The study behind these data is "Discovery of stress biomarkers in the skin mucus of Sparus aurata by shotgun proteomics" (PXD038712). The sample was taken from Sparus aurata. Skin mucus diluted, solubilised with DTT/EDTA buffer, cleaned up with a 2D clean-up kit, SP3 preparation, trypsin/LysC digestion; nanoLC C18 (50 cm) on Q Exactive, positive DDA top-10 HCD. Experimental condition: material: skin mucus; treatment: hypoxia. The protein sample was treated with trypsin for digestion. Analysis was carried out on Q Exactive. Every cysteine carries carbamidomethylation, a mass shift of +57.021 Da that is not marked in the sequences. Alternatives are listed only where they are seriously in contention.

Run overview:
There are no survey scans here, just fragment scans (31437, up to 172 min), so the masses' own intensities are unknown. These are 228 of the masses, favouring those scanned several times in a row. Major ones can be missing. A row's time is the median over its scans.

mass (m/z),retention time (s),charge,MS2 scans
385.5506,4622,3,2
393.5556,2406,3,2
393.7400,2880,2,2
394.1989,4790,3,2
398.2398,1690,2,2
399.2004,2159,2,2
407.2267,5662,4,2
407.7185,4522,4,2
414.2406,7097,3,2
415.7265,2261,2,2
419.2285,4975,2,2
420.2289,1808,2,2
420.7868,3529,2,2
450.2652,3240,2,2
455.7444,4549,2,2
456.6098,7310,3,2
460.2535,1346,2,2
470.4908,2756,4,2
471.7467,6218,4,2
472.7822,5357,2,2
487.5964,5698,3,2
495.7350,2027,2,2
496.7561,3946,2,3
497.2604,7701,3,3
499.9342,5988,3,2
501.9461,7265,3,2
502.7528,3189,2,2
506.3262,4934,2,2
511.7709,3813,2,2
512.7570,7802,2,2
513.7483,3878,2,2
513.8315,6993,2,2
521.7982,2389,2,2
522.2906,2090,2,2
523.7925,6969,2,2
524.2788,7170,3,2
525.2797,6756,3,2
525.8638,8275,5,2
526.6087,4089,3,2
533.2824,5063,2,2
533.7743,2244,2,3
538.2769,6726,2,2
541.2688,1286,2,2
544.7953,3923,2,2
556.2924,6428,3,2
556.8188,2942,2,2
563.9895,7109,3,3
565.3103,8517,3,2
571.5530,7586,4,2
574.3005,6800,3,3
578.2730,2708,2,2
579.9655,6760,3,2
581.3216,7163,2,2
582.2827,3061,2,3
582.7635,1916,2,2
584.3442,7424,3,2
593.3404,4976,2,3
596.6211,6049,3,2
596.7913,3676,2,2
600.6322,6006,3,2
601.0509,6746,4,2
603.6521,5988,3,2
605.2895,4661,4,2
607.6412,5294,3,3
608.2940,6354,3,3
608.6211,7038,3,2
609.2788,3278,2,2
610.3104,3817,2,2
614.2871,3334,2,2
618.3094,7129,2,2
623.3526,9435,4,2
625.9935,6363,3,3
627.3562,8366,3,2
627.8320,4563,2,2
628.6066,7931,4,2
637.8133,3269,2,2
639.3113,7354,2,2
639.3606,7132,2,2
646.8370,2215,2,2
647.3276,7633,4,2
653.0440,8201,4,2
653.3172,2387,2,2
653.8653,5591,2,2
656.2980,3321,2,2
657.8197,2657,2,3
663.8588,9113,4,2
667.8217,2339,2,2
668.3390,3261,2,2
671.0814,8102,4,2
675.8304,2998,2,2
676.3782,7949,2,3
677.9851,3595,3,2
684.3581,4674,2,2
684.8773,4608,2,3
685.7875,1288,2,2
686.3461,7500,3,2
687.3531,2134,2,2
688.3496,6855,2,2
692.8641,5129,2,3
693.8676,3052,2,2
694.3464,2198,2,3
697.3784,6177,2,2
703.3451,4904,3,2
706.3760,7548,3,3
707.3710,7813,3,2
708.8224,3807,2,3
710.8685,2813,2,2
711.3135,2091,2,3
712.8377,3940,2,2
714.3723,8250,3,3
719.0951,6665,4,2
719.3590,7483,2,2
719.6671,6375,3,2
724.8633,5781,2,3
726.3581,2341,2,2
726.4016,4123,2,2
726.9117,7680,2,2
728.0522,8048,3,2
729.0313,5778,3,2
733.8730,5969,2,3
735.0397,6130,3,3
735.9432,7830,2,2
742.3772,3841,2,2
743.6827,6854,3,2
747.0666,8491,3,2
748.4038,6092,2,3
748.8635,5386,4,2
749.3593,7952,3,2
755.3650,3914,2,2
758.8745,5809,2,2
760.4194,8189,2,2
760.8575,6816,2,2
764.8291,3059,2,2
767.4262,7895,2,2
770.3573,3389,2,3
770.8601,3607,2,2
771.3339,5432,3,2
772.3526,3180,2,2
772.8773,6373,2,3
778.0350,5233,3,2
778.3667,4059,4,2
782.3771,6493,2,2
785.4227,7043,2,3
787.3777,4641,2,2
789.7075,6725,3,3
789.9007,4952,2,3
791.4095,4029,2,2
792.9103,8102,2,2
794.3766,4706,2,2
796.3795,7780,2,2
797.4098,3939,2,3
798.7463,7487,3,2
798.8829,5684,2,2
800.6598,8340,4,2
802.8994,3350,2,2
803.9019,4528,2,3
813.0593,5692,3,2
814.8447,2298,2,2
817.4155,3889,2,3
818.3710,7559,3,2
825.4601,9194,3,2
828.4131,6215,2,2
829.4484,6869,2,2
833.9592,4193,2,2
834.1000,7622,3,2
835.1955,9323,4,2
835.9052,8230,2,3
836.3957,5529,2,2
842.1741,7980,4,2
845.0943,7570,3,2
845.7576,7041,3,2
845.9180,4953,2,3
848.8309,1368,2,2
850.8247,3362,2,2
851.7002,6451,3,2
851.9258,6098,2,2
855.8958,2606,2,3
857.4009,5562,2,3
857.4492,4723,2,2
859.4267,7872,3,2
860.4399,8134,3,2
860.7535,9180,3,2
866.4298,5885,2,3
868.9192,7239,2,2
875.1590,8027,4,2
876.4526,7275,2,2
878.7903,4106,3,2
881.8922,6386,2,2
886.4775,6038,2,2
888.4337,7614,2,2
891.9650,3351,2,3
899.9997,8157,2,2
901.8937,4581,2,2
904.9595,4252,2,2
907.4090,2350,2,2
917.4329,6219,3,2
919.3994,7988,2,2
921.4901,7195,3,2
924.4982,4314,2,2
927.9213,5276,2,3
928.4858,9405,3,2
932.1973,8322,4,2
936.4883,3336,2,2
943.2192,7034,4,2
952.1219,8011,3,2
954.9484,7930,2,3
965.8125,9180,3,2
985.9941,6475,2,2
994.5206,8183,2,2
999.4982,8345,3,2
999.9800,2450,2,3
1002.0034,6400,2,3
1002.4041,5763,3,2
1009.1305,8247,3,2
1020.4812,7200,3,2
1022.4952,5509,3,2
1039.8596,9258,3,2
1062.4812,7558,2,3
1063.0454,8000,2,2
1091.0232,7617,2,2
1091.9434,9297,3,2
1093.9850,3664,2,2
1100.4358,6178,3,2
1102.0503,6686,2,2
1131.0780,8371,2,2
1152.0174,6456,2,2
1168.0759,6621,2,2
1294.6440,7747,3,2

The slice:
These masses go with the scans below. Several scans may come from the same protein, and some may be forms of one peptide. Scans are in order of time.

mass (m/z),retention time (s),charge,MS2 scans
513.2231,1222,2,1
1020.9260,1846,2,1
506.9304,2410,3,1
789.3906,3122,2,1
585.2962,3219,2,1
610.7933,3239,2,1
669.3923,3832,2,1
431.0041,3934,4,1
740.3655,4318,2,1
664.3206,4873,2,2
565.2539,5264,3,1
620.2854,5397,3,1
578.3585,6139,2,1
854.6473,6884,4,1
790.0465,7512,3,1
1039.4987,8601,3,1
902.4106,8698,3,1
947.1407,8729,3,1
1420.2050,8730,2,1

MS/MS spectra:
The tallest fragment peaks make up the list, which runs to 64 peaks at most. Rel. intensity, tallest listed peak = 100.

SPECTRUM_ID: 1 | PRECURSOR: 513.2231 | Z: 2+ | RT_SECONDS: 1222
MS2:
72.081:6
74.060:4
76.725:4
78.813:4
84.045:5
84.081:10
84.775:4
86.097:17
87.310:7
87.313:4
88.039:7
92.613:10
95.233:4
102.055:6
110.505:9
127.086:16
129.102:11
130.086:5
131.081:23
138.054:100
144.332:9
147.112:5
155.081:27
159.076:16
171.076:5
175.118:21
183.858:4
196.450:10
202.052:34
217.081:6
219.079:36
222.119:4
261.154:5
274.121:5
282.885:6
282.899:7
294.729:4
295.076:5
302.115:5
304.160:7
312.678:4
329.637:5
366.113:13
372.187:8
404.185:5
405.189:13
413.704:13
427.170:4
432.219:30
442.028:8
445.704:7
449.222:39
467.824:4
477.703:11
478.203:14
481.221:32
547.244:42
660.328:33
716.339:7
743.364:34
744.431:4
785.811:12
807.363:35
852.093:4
Rank 1: AM[Oxidation]M[Oxidation]LDQER [99%]
Explained peaks:
| m/z | ion |
|---|---|
| 84.045 | E-H2O immonium |
| 86.097 | L/I immonium |
| 88.039 | D immonium |
| 102.055 | E immonium |
| 155.081 | b2-CH4SO |
| 175.118 | y1 |
| 219.079 | b2 |
| 302.115 | b3-CH4SO |
| 304.160 | y2 |
| 366.113 | b3 |
| 372.187 | y6-CH4SO^2+ |
| 404.185 | y6^2+ |
| 432.219 | y3 |
| 445.704 | y7-CH4SO^2+ |
| 477.703 | y7^2+ |
| 481.221 | parent-CH4SO^2+ |
| 547.244 | y4 |
| 660.328 | y5 |
| 743.364 | y6-CH4SO |
| 807.363 | y6 |

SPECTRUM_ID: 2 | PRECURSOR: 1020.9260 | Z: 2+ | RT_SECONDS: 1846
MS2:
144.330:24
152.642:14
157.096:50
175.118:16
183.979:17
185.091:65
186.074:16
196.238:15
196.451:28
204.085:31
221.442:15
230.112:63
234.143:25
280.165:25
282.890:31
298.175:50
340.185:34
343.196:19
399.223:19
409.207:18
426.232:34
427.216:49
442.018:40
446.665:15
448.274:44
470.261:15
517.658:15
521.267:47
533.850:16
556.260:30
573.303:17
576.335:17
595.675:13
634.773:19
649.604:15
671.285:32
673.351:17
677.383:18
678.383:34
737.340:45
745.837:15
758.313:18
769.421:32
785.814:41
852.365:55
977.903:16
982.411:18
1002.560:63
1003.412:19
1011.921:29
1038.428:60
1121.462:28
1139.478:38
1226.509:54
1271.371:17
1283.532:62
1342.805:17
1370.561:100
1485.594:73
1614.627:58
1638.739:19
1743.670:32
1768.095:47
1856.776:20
Rank 1: SPLEEDSGSTGEDTDSTASR [99%]
Explained peaks:
| m/z | ion |
|---|---|
| 157.096 | a2 |
| 175.118 | y1 |
| 185.091 | b2 |
| 280.165 | b3-H2O |
| 298.175 | b3 |
| 340.185 | internal PLE |
| 399.223 | a4 |
| 409.207 | b4-H2O |
| 427.216 | b4 |
| 521.267 | y5 |
| 556.260 | b5 |
| 671.285 | b6 |
| 737.340 | y7 |
| 758.313 | b7 |
| 852.365 | y8 |
| 1003.412 | b10 |
| 1011.921 | parent-H2O^2+ |
| 1038.428 | y10 |
| 1121.462 | y11-H2O |
| 1139.478 | y11 |
| 1226.509 | y12 |
| 1283.532 | y13 |
| 1370.561 | y14 |
| 1485.594 | y15 |
| 1614.627 | y16 |
| 1743.670 | y17 |

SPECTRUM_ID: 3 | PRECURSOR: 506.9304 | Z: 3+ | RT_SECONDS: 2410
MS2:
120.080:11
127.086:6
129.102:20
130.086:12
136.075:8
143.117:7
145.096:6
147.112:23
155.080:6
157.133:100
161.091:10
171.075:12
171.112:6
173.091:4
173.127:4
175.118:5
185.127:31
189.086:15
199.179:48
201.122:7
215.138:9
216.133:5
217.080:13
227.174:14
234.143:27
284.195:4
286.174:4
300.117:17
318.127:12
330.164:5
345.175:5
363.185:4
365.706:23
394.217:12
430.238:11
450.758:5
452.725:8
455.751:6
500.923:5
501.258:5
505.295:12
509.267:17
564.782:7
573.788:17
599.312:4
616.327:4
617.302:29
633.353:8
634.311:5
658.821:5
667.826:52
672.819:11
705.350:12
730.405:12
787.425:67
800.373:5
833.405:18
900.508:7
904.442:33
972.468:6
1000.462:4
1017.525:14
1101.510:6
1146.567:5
Rank 1: ALTSELAQARDESK [99%]
Explained peaks:
| m/z | ion |
|---|---|
| 129.102 | y1-H2O |
| 130.086 | y1-NH3 |
| 147.112 | y1 |
| 157.133 | a2 |
| 161.091 | internal TS-CO |
| 171.075 | internal TS-H2O |
| 173.091 | y3-H2O^2+ |
| 185.127 | b2 |
| 189.086 | internal TS |
| 215.138 | internal LT |
| 216.133 | y2-H2O |
| 217.080 | internal SE |
| 234.143 | y2 |
| 286.174 | b3 |
| 300.117 | internal TSE-H2O |
| 318.127 | internal TSE |
| 330.164 | internal SEL |
| 345.175 | y3-H2O |
| 363.185 | y3 |
| 452.725 | y8^2+ |
| 500.923 | parent-H2O^3+ |
| 501.258 | parent-H2O^3+ 13C |
| 509.267 | y9^2+ |
| 564.782 | y10-H2O^2+ |
| 573.788 | y10^2+ |
| 617.302 | y11^2+ |
| 634.311 | y5 |
| 658.821 | y12-H2O^2+ |
| 667.826 | y12^2+ |
| 705.350 | y6 |
| 833.405 | y7 |
| 904.442 | y8 |
| 1017.525 | y9 |
| 1146.567 | y10 |

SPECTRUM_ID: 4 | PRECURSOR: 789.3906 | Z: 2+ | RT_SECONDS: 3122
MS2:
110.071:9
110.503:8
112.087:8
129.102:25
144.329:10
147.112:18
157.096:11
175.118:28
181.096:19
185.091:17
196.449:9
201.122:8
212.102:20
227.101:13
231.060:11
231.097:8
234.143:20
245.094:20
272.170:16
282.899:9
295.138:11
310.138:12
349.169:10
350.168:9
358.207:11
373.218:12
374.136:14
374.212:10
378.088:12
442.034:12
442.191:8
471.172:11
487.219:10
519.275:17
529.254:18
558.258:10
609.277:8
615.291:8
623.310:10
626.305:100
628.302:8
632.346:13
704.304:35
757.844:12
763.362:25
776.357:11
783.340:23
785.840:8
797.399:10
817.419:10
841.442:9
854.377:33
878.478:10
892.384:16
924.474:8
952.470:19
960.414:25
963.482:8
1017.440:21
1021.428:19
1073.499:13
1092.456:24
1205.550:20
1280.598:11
Rank 1: SPLSTESLHPPPCR [99%]
Explained peaks:
| m/z | ion |
|---|---|
| 110.071 | H immonium |
| 112.087 | R-NH3 immonium |
| 157.096 | a2 |
| 175.118 | y1 |
| 185.091 | b2 |
| 529.254 | y4 |
| 609.277 | y5-NH3 |
| 615.291 | b6 |
| 626.305 | y5 |
| 763.362 | y6 |
| 797.399 | b8-H2O |
| 924.474 | a9 |
| 952.470 | b9 |
| 963.482 | y8 |
| 1280.598 | y11 |

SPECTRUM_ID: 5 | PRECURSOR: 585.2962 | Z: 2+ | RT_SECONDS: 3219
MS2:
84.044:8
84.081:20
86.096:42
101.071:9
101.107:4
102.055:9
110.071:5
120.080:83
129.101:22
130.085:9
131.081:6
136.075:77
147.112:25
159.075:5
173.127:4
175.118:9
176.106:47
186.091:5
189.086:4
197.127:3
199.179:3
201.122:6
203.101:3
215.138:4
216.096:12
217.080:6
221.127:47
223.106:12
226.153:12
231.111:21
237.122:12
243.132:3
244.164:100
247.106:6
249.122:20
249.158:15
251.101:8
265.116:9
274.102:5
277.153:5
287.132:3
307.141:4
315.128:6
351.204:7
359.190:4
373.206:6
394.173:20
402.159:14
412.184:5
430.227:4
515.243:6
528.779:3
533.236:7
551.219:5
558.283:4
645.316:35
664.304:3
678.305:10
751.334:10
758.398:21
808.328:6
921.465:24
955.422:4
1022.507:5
Rank 1: FTYLSQADPK [99%]
Explained peaks:
| m/z | ion |
|---|---|
| 84.044 | Q-NH3 immonium |
| 84.081 | K-NH3 immonium |
| 86.096 | L/I immonium |
| 101.071 | Q immonium |
| 101.107 | K immonium |
| 120.080 | F immonium |
| 129.101 | y1-H2O |
| 130.085 | y1-NH3 |
| 136.075 | Y immonium |
| 147.112 | y1 |
| 173.127 | internal LS-CO |
| 201.122 | internal LS |
| 216.096 | internal SQ |
| 221.127 | a2 |
| 226.153 | y2-H2O |
| 231.111 | b2-H2O |
| 237.122 | internal TY-CO |
| 244.164 | y2 |
| 247.106 | internal TY-H2O |
| 249.122 | b2 |
| 249.158 | internal YL-CO |
| 265.116 | internal TY |
| 277.153 | internal YL |
| 287.132 | internal SQA |
| 315.128 | internal QAD |
| 359.190 | y3 |
| 394.173 | b3-H2O |
| 402.159 | internal SQAD |
| 412.184 | b3 |
| 430.227 | y4 |
| 558.283 | y5 |
| 645.316 | y6 |
| 758.398 | y7 |
| 921.465 | y8 |
| 1022.507 | y9 |
Likely co-fragmented peptide: TDGFSIESCR, 2+, precursor 586.26. Ions: y1 175.118, b2 217.080, b3 274.102, y4 551.219, y5 664.304, y6 751.334, y8 955.422

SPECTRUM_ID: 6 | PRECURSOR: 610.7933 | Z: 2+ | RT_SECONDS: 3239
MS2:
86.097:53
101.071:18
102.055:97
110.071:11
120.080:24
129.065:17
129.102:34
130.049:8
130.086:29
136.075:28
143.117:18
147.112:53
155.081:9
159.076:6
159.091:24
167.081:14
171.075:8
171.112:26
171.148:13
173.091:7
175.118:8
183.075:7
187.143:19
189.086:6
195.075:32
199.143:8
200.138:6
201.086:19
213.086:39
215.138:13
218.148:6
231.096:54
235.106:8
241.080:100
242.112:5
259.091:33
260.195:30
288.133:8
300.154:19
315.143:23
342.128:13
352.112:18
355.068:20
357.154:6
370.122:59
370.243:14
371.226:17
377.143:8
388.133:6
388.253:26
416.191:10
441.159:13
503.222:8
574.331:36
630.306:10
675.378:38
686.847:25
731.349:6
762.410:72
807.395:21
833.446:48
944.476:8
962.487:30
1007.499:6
Rank 1: EEEASTWQLK [99%]
Explained peaks:
| m/z | ion |
|---|---|
| 86.097 | L/I immonium |
| 101.071 | Q immonium |
| 102.055 | a1 |
| 129.102 | y1-H2O |
| 130.086 | y1-NH3 |
| 147.112 | y1 |
| 159.076 | internal AS |
| 159.091 | W immonium |
| 171.075 | internal ST-H2O |
| 173.091 | internal EA-CO |
| 183.075 | internal EA-H2O |
| 189.086 | internal ST |
| 201.086 | internal EA |
| 231.096 | a2 |
| 241.080 | b2-H2O |
| 259.091 | b2 |
| 260.195 | y2 |
| 288.133 | internal TW |
| 315.143 | internal WQ |
| 370.122 | b3-H2O |
| 370.243 | y3-H2O |
| 371.226 | y3-NH3 |
| 388.133 | b3 |
| 388.253 | y3 |
| 416.191 | internal TWQ |
| 441.159 | b4-H2O |
| 503.222 | internal STWQ |
| 574.331 | y4 |
| 675.378 | y5 |
| 762.410 | y6 |
| 833.446 | y7 |
| 944.476 | y8-H2O |
| 962.487 | y8 |

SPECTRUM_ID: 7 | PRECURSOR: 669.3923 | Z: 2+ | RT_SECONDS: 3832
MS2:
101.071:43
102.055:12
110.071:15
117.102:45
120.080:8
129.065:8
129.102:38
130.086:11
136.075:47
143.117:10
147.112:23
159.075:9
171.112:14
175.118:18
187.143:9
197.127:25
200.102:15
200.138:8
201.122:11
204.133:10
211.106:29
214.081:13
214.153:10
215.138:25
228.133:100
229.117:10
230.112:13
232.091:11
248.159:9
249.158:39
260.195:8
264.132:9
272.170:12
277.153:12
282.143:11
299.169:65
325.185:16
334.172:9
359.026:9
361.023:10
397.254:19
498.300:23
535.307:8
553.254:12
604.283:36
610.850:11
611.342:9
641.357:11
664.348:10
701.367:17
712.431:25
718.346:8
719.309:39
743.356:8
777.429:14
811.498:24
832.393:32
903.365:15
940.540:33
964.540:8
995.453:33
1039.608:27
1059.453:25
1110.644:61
Rank 1: VQAVEVTITHLK [99%]
Explained peaks:
| m/z | ion |
|---|---|
| 101.071 | Q immonium |
| 102.055 | E immonium |
| 110.071 | H immonium |
| 129.102 | y1-H2O |
| 130.086 | y1-NH3 |
| 147.112 | y1 |
| 200.138 | a2 |
| 211.106 | b2-NH3 |
| 228.133 | b2 |
| 260.195 | y2 |
| 282.143 | b3-NH3 |
| 299.169 | b3 |
| 397.254 | y3 |
| 498.300 | y4 |
| 610.850 | y11-H2O^2+ |
| 611.342 | y11-NH3^2+ |
| 712.431 | y6 |
| 811.498 | y7 |
| 940.540 | y8 |
| 1039.608 | y9 |
| 1110.644 | y10 |

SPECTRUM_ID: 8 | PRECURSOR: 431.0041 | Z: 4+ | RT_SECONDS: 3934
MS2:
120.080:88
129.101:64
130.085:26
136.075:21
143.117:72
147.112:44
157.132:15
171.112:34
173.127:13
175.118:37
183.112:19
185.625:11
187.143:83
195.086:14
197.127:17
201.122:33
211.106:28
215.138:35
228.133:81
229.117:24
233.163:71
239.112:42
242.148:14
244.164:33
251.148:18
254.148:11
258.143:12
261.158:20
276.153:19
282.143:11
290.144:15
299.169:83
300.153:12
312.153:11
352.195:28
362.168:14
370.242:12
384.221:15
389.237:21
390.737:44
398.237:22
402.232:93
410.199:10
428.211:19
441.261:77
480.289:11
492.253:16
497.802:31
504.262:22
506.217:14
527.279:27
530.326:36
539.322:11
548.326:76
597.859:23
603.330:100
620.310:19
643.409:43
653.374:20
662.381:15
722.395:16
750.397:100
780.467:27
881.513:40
Compared with scan 7, the neutral mass is about 383.22 Da heavier. The peaks in common include scan 7's b2, b3 and y1. Moved by the same mass: that scan's y2 to 643.409 (y6 here), y3 to 780.467 (y7 here), y4 to 881.513 (y8 here).
Rank 1: VQAVEVTITHLKPGTK [99%]
Explained peaks:
| m/z | ion |
|---|---|
| 129.101 | y1-H2O |
| 130.085 | y1-NH3 |
| 143.117 | internal AV-CO |
| 147.112 | y1 |
| 171.112 | internal AV |
| 173.127 | internal VT-CO |
| 183.112 | internal VT-H2O |
| 187.143 | internal TI-CO |
| 197.127 | internal TI-H2O |
| 201.122 | internal VT |
| 211.106 | b2-NH3 |
| 215.138 | internal TI |
| 228.133 | b2 |
| 229.117 | internal VE |
| 239.112 | internal TH |
| 251.148 | internal HL |
| 282.143 | b3-NH3 |
| 299.169 | b3 |
| 300.153 | internal AVE |
| 352.195 | internal ITH |
| 370.242 | a4 |
| 384.221 | y4-H2O |
| 390.737 | y7^2+ |
| 398.237 | b4 |
| 402.232 | y4 |
| 428.211 | internal QAVE |
| 441.261 | y8^2+ |
| 480.289 | internal THLK |
| 497.802 | y9^2+ |
| 527.279 | b5 |
| 530.326 | y5 |
| 539.322 | y10-H2O^2+ |
| 548.326 | y10^2+ |
| 597.859 | y11^2+ |
| 643.409 | y6 |
| 653.374 | y12-H2O^2+ |
| 662.381 | y12^2+ |
| 780.467 | y7 |
| 881.513 | y8 |

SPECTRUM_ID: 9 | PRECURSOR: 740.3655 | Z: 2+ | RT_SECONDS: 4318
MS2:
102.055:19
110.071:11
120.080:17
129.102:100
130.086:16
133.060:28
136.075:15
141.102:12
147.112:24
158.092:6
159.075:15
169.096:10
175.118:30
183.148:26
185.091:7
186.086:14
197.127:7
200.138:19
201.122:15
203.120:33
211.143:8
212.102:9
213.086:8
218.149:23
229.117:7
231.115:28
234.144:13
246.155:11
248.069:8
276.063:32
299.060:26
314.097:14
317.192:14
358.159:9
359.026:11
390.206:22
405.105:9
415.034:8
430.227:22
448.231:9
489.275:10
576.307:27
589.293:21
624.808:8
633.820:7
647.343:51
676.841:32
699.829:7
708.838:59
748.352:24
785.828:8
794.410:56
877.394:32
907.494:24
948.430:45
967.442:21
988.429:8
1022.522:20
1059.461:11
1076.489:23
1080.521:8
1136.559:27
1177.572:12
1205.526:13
Rank 1: GTGQNDLFASVSQR [99%]
Explained peaks:
| m/z | ion |
|---|---|
| 120.080 | F immonium |
| 158.092 | y1-NH3 |
| 159.075 | b2 |
| 175.118 | y1 |
| 390.206 | y3 |
| 489.275 | y4 |
| 576.307 | y5 |
| 647.343 | y6 |
| 794.410 | y7 |
| 907.494 | y8 |
| 1022.522 | y9 |
| 1136.559 | y10 |

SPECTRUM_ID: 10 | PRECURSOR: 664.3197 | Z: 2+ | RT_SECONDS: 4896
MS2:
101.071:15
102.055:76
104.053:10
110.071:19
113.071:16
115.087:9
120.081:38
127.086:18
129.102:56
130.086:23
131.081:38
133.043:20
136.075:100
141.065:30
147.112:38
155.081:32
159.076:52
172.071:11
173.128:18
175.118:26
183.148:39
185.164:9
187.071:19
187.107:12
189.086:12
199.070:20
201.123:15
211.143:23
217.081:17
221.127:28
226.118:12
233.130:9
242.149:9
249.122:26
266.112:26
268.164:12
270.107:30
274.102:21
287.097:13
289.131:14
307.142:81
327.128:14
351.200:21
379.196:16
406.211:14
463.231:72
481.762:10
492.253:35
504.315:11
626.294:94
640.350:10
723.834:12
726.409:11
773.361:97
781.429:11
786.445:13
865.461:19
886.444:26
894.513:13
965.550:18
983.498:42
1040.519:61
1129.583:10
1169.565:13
Rank 1: ASEGPLFYGVCK [99%]
Explained peaks:
| m/z | ion |
|---|---|
| 102.055 | E immonium |
| 120.081 | F immonium |
| 127.086 | internal GP-CO |
| 129.102 | y1-H2O |
| 130.086 | y1-NH3 |
| 131.081 | a2 |
| 133.043 | C(cam) immonium |
| 136.075 | Y immonium |
| 141.065 | b2-H2O |
| 147.112 | y1 |
| 155.081 | internal GP |
| 159.076 | b2 |
| 183.148 | internal PL-CO |
| 187.071 | internal EG |
| 189.086 | internal SE-CO |
| 199.070 | internal SE-H2O |
| 211.143 | internal PL |
| 217.081 | internal SE |
| 268.164 | internal GPL |
| 270.107 | b3-H2O |
| 274.102 | internal SEG |
| 289.131 | y2-H2O |
| 307.142 | y2 |
| 327.128 | b4-H2O |
| 406.211 | y3 |
| 463.231 | y4 |
| 492.253 | y8^2+ |
| 626.294 | y5 |
| 773.361 | y6 |
| 886.444 | y7 |
| 983.498 | y8 |
| 1040.519 | y9 |
| 1169.565 | y10 |

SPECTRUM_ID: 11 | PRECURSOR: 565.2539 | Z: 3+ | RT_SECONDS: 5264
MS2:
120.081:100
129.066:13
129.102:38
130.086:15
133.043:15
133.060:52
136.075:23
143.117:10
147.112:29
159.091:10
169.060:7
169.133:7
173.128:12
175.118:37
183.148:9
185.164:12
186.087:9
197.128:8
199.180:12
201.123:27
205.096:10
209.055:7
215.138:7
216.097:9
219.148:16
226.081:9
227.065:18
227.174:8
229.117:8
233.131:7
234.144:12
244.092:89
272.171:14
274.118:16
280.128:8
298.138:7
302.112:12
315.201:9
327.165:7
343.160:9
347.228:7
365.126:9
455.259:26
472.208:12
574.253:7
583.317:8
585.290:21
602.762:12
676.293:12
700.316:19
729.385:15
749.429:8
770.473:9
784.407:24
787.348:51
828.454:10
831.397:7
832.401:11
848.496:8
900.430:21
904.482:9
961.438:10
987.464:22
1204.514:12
Rank 1: DQVFGCSLSDLCHR [99%]
Explained peaks:
| m/z | ion |
|---|---|
| 120.081 | F immonium |
| 133.043 | C(cam) immonium |
| 173.128 | internal SL-CO |
| 175.118 | y1 |
| 201.123 | internal SL |
| 205.096 | internal FG |
| 216.097 | a2 |
| 226.081 | b2-H2O |
| 227.065 | b2-NH3 |
| 229.117 | internal DL |
| 244.092 | b2 |
| 343.160 | b3 |
| 365.126 | internal FGC |
| 472.208 | y3 |
| 574.253 | y9^2+ |
| 585.290 | y4 |
| 602.762 | y10^2+ |
| 676.293 | y11^2+ |
| 700.316 | y5 |
| 787.348 | y6 |
| 900.430 | y7 |
| 987.464 | y8 |
| 1204.514 | y10 |

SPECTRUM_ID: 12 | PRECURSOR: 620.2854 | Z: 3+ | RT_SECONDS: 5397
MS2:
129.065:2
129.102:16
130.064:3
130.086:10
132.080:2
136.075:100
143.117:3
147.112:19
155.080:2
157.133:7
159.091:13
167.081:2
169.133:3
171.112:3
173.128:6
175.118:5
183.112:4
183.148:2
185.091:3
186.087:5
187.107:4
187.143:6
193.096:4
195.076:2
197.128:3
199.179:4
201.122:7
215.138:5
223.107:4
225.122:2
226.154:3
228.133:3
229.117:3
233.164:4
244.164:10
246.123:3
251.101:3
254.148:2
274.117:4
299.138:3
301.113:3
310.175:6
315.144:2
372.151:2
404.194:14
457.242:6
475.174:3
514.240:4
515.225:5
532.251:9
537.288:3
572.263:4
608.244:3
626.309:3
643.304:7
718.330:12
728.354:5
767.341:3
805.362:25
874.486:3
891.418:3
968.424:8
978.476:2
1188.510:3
Rank 1: LSANADVGYYSWQCPK [99%]
Explained peaks:
| m/z | ion |
|---|---|
| 129.102 | y1-H2O |
| 130.086 | y1-NH3 |
| 136.075 | Y immonium |
| 147.112 | y1 |
| 159.091 | W immonium |
| 173.128 | a2 |
| 183.112 | b2-H2O |
| 186.087 | internal AN |
| 201.122 | b2 |
| 223.107 | internal YS-CO |
| 226.154 | y2-H2O |
| 244.164 | y2 |
| 246.123 | internal SW-CO |
| 251.101 | internal YS |
| 254.148 | b3-H2O |
| 274.117 | internal SW |
| 301.113 | internal NAD |
| 315.144 | internal WQ |
| 372.151 | internal ANAD |
| 404.194 | y3 |
| 457.242 | b5 |
| 475.174 | internal WQC |
| 514.240 | y4-H2O |
| 515.225 | y4-NH3 |
| 532.251 | y4 |
| 572.263 | b6 |
| 718.330 | y5 |
| 728.354 | b8 |
| 805.362 | y6 |
| 891.418 | b9 |
| 968.424 | y7 |
| 1188.510 | y9 |

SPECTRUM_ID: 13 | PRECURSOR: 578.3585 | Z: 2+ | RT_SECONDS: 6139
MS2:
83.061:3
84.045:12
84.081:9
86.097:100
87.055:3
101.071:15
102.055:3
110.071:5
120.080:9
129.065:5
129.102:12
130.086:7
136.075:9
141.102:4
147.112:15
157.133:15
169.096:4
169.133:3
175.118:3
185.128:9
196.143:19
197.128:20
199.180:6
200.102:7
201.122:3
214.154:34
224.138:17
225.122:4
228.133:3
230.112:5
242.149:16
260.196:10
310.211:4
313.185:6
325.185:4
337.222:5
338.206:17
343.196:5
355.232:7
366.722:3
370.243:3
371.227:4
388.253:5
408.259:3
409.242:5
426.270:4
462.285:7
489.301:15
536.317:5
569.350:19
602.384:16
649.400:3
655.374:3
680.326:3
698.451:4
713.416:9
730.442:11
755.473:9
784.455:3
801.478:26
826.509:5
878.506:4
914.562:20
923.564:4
Rank 1: QLLAQLTQLK [99%]
Explained peaks:
| m/z | ion |
|---|---|
| 84.045 | Q-NH3 immonium |
| 84.081 | K-NH3 immonium |
| 86.097 | L/I immonium |
| 101.071 | a1 |
| 129.102 | y1-H2O |
| 130.086 | y1-NH3 |
| 147.112 | y1 |
| 157.133 | internal LA-CO |
| 185.128 | internal LA |
| 200.102 | internal AQ |
| 214.154 | a2 |
| 224.138 | b2-H2O |
| 225.122 | b2-NH3 |
| 230.112 | internal TQ |
| 242.149 | b2 |
| 260.196 | y2 |
| 313.185 | internal LAQ |
| 325.185 | internal QLT-H2O |
| 337.222 | b3-H2O |
| 338.206 | b3-NH3 |
| 343.196 | internal QLT |
| 355.232 | b3 |
| 370.243 | y3-H2O |
| 371.227 | y3-NH3 |
| 388.253 | y3 |
| 408.259 | b4-H2O |
| 409.242 | b4-NH3 |
| 426.270 | b4 |
| 489.301 | y4 |
| 536.317 | b5-H2O |
| 569.350 | parent-H2O^2+ |
| 602.384 | y5 |
| 649.400 | b6-H2O |
| 713.416 | y6-NH3 |
| 730.442 | y6 |
| 784.455 | y7-NH3 |
| 801.478 | y7 |
| 878.506 | b8-H2O |
| 914.562 | y8 |
Likely co-fragmented peptide: FSPAGPILSIR, 2+, precursor 579.34. Ions: y1 175.118, y6 698.451, y7 755.473, y8 826.509, y9 923.564

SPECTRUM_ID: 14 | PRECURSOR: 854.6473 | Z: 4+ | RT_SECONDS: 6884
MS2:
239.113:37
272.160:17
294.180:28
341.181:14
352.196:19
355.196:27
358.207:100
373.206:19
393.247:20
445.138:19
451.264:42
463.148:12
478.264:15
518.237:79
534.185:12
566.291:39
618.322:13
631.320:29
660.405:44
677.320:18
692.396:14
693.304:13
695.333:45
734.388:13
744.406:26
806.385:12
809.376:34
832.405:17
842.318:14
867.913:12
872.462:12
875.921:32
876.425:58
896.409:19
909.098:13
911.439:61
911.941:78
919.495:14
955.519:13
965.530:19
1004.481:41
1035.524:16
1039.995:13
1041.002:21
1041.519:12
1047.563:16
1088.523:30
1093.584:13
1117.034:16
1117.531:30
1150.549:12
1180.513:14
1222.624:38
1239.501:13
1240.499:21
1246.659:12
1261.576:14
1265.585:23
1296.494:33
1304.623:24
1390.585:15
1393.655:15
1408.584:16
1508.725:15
Rank 1: no confident match

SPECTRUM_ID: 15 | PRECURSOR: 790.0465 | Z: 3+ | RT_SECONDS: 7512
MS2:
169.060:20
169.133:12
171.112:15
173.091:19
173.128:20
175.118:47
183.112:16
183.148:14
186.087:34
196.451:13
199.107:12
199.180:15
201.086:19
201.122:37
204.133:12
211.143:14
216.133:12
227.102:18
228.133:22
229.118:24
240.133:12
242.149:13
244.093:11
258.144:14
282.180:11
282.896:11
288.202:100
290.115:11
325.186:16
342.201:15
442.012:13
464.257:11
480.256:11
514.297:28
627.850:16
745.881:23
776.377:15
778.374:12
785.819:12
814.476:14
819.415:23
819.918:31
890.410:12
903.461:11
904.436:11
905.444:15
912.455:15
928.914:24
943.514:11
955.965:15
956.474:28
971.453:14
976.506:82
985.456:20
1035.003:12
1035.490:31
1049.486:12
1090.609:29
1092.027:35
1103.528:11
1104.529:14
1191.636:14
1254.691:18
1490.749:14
Rank 1: GQGGGTSWFGGGQSKPEFTVDLR [90%]
Explained peaks:
| m/z | ion |
|---|---|
| 169.060 | b2-NH3 |
| 175.118 | y1 |
| 186.087 | b2 |
| 288.202 | y2 |
| 745.881 | y14^2+ |
| 819.415 | y15^2+ |
| 819.918 | y15^2+ 13C |
| 912.455 | y16^2+ |
| 955.965 | y17^2+ |
| 956.474 | y17^2+ 13C |
| 976.506 | y8 |
| 1035.003 | y19^2+ |
| 1092.027 | y21^2+ |
| 1191.636 | y10 |
| 1490.749 | y14 |

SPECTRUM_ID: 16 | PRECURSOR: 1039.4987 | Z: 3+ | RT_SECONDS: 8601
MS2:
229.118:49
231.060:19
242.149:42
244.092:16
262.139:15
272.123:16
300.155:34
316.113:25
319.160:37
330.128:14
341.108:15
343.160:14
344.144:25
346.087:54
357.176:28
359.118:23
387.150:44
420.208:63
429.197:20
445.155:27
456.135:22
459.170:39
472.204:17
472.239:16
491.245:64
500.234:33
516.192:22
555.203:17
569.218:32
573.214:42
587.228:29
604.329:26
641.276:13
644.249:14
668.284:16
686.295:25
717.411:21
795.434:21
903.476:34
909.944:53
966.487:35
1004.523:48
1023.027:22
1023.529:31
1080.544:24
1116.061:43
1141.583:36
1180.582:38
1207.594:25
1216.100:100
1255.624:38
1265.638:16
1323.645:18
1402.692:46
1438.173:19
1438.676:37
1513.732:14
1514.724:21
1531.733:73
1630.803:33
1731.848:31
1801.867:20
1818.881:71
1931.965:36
Rank 1: GAIDDDVAEADIISTVEFNHTGELLATGDK [99%]
Explained peaks:
| m/z | ion |
|---|---|
| 229.118 | internal ID |
| 231.060 | internal DD |
| 242.149 | b3 |
| 262.139 | y2 |
| 272.123 | internal AEA |
| 300.155 | internal AID |
| 316.113 | internal EAD |
| 319.160 | y3 |
| 330.128 | internal DDV |
| 344.144 | internal IDD |
| 346.087 | internal DDD |
| 357.176 | b4 |
| 387.150 | internal AEAD |
| 420.208 | y4 |
| 429.197 | internal EADI |
| 445.155 | internal DDDV |
| 459.170 | internal IDDD |
| 472.204 | b5 |
| 491.245 | y5 |
| 569.218 | b6-H2O |
| 587.228 | b6 |
| 604.329 | y6 |
| 668.284 | b7-H2O |
| 686.295 | b7 |
| 717.411 | y7 |
| 903.476 | y9 |
| 909.944 | y17^2+ |
| 966.487 | y18^2+ |
| 1004.523 | y10 |
| 1023.027 | y19^2+ |
| 1023.529 | y19^2+ 13C |
| 1080.544 | y20^2+ |
| 1116.061 | y21^2+ |
| 1141.583 | y11 |
| 1180.582 | y22^2+ |
| 1207.594 | y23-NH3^2+ |
| 1216.100 | y23^2+ |
| 1255.624 | y12 |
| 1265.638 | y24^2+ |
| 1402.692 | y13 |
| 1438.173 | y27^2+ |
| 1438.676 | y27^2+ 13C |
| 1513.732 | y14-H2O |
| 1514.724 | y14-H2O 13C |
| 1531.733 | y14 |
| 1630.803 | y15 |
| 1731.848 | y16 |
| 1801.867 | y17-NH3 |
| 1818.881 | y17 |
| 1931.965 | y18 |

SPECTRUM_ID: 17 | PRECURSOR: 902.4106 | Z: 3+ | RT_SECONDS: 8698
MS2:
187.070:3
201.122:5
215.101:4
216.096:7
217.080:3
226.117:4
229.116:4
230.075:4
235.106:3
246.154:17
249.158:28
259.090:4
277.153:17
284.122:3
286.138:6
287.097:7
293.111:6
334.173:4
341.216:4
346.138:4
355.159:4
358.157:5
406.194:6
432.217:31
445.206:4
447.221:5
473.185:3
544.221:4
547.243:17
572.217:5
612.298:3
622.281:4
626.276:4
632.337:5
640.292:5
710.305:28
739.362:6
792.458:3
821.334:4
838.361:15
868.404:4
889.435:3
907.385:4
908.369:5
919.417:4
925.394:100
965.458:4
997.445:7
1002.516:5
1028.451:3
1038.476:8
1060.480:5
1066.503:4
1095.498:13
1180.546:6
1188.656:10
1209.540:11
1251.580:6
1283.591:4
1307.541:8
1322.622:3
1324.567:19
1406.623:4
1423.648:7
Rank 1: LYESFVEEVDAVDNGISQYDGEAR [99%]
Explained peaks:
| m/z | ion |
|---|---|
| 187.070 | internal DA |
| 201.122 | internal IS |
| 215.101 | internal VD |
| 216.096 | internal SQ |
| 217.080 | internal ES |
| 229.116 | internal VE |
| 230.075 | internal DN |
| 235.106 | internal SF |
| 246.154 | y2 |
| 249.158 | a2 |
| 259.090 | internal EE |
| 277.153 | b2 |
| 286.138 | internal VDA |
| 287.097 | internal DNG |
| 293.111 | internal YE |
| 334.173 | internal SFV |
| 358.157 | internal VEE |
| 406.194 | b3 |
| 432.217 | y4 |
| 473.185 | internal EEVD |
| 547.243 | y5 |
| 612.298 | a5 |
| 622.281 | b5-H2O |
| 640.292 | b5 |
| 710.305 | y6 |
| 739.362 | b6 |
| 821.334 | y7-NH3 |
| 838.361 | y7 |
| 868.404 | b7 |
| 907.385 | y8-H2O |
| 908.369 | y8-NH3 |
| 925.394 | y8 |
| 997.445 | b8 |
| 1038.476 | y9 |
| 1095.498 | y10 |
| 1209.540 | y11 |
| 1307.541 | y12-NH3 |
| 1324.567 | y12 |

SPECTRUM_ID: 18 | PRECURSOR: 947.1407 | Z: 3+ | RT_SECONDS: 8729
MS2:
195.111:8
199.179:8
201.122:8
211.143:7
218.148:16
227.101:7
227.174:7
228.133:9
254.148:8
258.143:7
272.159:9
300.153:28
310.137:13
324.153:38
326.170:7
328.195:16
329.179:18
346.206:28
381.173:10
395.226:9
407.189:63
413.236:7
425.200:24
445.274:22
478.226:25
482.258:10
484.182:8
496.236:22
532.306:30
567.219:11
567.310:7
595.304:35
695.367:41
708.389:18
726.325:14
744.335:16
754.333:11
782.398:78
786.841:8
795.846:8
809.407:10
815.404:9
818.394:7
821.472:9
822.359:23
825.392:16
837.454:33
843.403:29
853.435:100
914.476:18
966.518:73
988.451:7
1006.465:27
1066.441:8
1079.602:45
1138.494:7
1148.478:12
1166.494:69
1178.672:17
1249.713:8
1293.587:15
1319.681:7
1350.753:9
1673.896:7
Rank 1: EGILSDEVYCPPETAVLLASYSVQAK [99%]
Explained peaks:
| m/z | ion |
|---|---|
| 195.111 | internal PP |
| 199.179 | internal IL-CO |
| 201.122 | y2-NH3 |
| 218.148 | y2 |
| 227.101 | internal PE |
| 227.174 | internal IL |
| 228.133 | internal VQ |
| 258.143 | y5-NH3^2+ |
| 272.159 | a3 |
| 300.153 | b3 |
| 324.153 | internal PPE |
| 328.195 | y3-H2O |
| 329.179 | y3-NH3 |
| 346.206 | y3 |
| 395.226 | b4-H2O |
| 413.236 | b4 |
| 425.200 | internal PPET |
| 445.274 | y4 |
| 478.226 | internal YSVQ |
| 482.258 | b5-H2O |
| 484.182 | internal CPPE |
| 496.236 | internal PPETA |
| 532.306 | y5 |
| 595.304 | internal PPETAV |
| 695.367 | y6 |
| 726.325 | b7-H2O |
| 744.335 | b7 |
| 782.398 | y7 |
| 815.404 | a8 |
| 825.392 | b8-H2O |
| 837.454 | y16^2+ |
| 843.403 | b8 |
| 853.435 | y8 |
| 966.518 | y9 |
| 988.451 | b9-H2O |
| 1006.465 | b9 |
| 1079.602 | y10 |
| 1138.494 | a10 |
| 1148.478 | b10-H2O |
| 1166.494 | b10 |
| 1178.672 | y11 |
| 1249.713 | y12 |
| 1350.753 | y13 |
| 1673.896 | y16 |

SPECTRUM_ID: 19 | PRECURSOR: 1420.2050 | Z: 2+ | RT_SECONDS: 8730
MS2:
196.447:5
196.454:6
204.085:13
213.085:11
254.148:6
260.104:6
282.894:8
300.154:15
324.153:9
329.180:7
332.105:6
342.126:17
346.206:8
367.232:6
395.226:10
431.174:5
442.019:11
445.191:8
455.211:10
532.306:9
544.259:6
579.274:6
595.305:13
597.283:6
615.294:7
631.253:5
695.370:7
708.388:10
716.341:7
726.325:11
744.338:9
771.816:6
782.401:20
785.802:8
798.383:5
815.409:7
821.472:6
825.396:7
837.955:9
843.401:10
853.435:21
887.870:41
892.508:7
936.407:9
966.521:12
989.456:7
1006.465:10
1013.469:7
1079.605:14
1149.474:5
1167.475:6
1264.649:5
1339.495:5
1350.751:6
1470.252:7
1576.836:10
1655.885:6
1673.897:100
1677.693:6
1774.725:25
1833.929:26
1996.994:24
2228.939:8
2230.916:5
Same neutral mass as scan 18, at another charge and at about the same time. Recurring here: that scan's y5, y6, y7, y8, y9, y10, y13 and y16.
Rank 1: EGILSDEVYCPPETAVLLASYSVQAK [99%]
Explained peaks:
| m/z | ion |
|---|---|
| 300.154 | b3 |
| 324.153 | internal PPE |
| 329.180 | y3-NH3 |
| 332.105 | internal SDE |
| 346.206 | y3 |
| 395.226 | b4-H2O |
| 431.174 | internal SDEV |
| 445.191 | internal LSDE |
| 532.306 | y5 |
| 595.305 | internal PPETAV |
| 597.283 | b6-H2O |
| 615.294 | b6 |
| 695.370 | y6 |
| 716.341 | a7 |
| 726.325 | b7-H2O |
| 744.338 | b7 |
| 782.401 | y7 |
| 815.409 | a8 |
| 825.396 | b8-H2O |
| 843.401 | b8 |
| 853.435 | y8 |
| 966.521 | y9 |
| 1006.465 | b9 |
| 1079.605 | y10 |
| 1350.751 | y13 |
| 1576.836 | y15 |
| 1655.885 | y16-H2O |
| 1673.897 | y16 |
| 1833.929 | y17 |
| 1996.994 | y18 |

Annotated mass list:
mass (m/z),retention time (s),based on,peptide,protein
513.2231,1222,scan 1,AM[Oxidation]M[Oxidation]LDQER,EZR
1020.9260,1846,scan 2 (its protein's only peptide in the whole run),SPLEEDSGSTGEDTDSTASR,STIM1 (rests on one peptide)
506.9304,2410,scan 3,ALTSELAQARDESK,EZR
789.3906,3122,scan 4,SPLSTESLHPPPCR,carhsp1
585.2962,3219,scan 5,FTYLSQADPK,stard14
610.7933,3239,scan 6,EEEASTWQLK,EZR
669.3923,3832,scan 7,VQAVEVTITHLK,carhsp1
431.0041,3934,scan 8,VQAVEVTITHLKPGTK,carhsp1
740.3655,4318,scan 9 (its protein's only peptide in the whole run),GTGQNDLFASVSQR,SCYL1 (rests on one peptide)
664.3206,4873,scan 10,ASEGPLFYGVCK,carhsp1
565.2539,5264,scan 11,DQVFGCSLSDLCHR,Rho GTPase activating protein 12a (A0A671X3X5)
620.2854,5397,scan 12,LSANADVGYYSWQCPK,stard14
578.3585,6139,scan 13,QLLAQLTQLK,MYG1
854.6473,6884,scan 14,unknown,-
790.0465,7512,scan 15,GQGGGTSWFGGGQSKPEFTVDLR,Rho GTPase activating protein 12a (A0A671X3X5)
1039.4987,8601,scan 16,GAIDDDVAEADIISTVEFNHTGELLATGDK,ppp2r2ab
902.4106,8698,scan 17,LYESFVEEVDAVDNGISQYDGEAR,MYG1
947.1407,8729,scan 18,EGILSDEVYCPPETAVLLASYSVQAK,EZR
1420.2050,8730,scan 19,EGILSDEVYCPPETAVLLASYSVQAK,EZR

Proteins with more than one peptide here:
- Scans 1, 3, 6, 18 and 19: 4 peptides of Ezrin b (EZR, A0A671VIE1). These scans cover residues 181-206, 445-452, 512-521 and 605-618 of its 658 residues.
- Scans 4, 7, 8 and 10: 4 peptides of Calcium regulated heat stable protein 1 (carhsp1, A0A671XST8). These scans cover residues 27-40, 72-83 and 136-151 of its 162 residues.
- Scans 5 and 12: 2 peptides of START domain-containing protein 10 (stard14, A0A671UNT3). These scans cover residues 96-111 and 171-180 of its 267 residues.
- Scans 11 and 15: 2 peptides of Rho GTPase activating protein 12a (LOC115573374, A0A671X3X5). These scans cover residues 549-571 and 696-709 of its 892 residues.
- Scans 13 and 17: 2 peptides of Myg1 exonuclease (MYG1, A0A671Y9K1). These scans cover residues 164-173 and 186-209 of its 399 residues.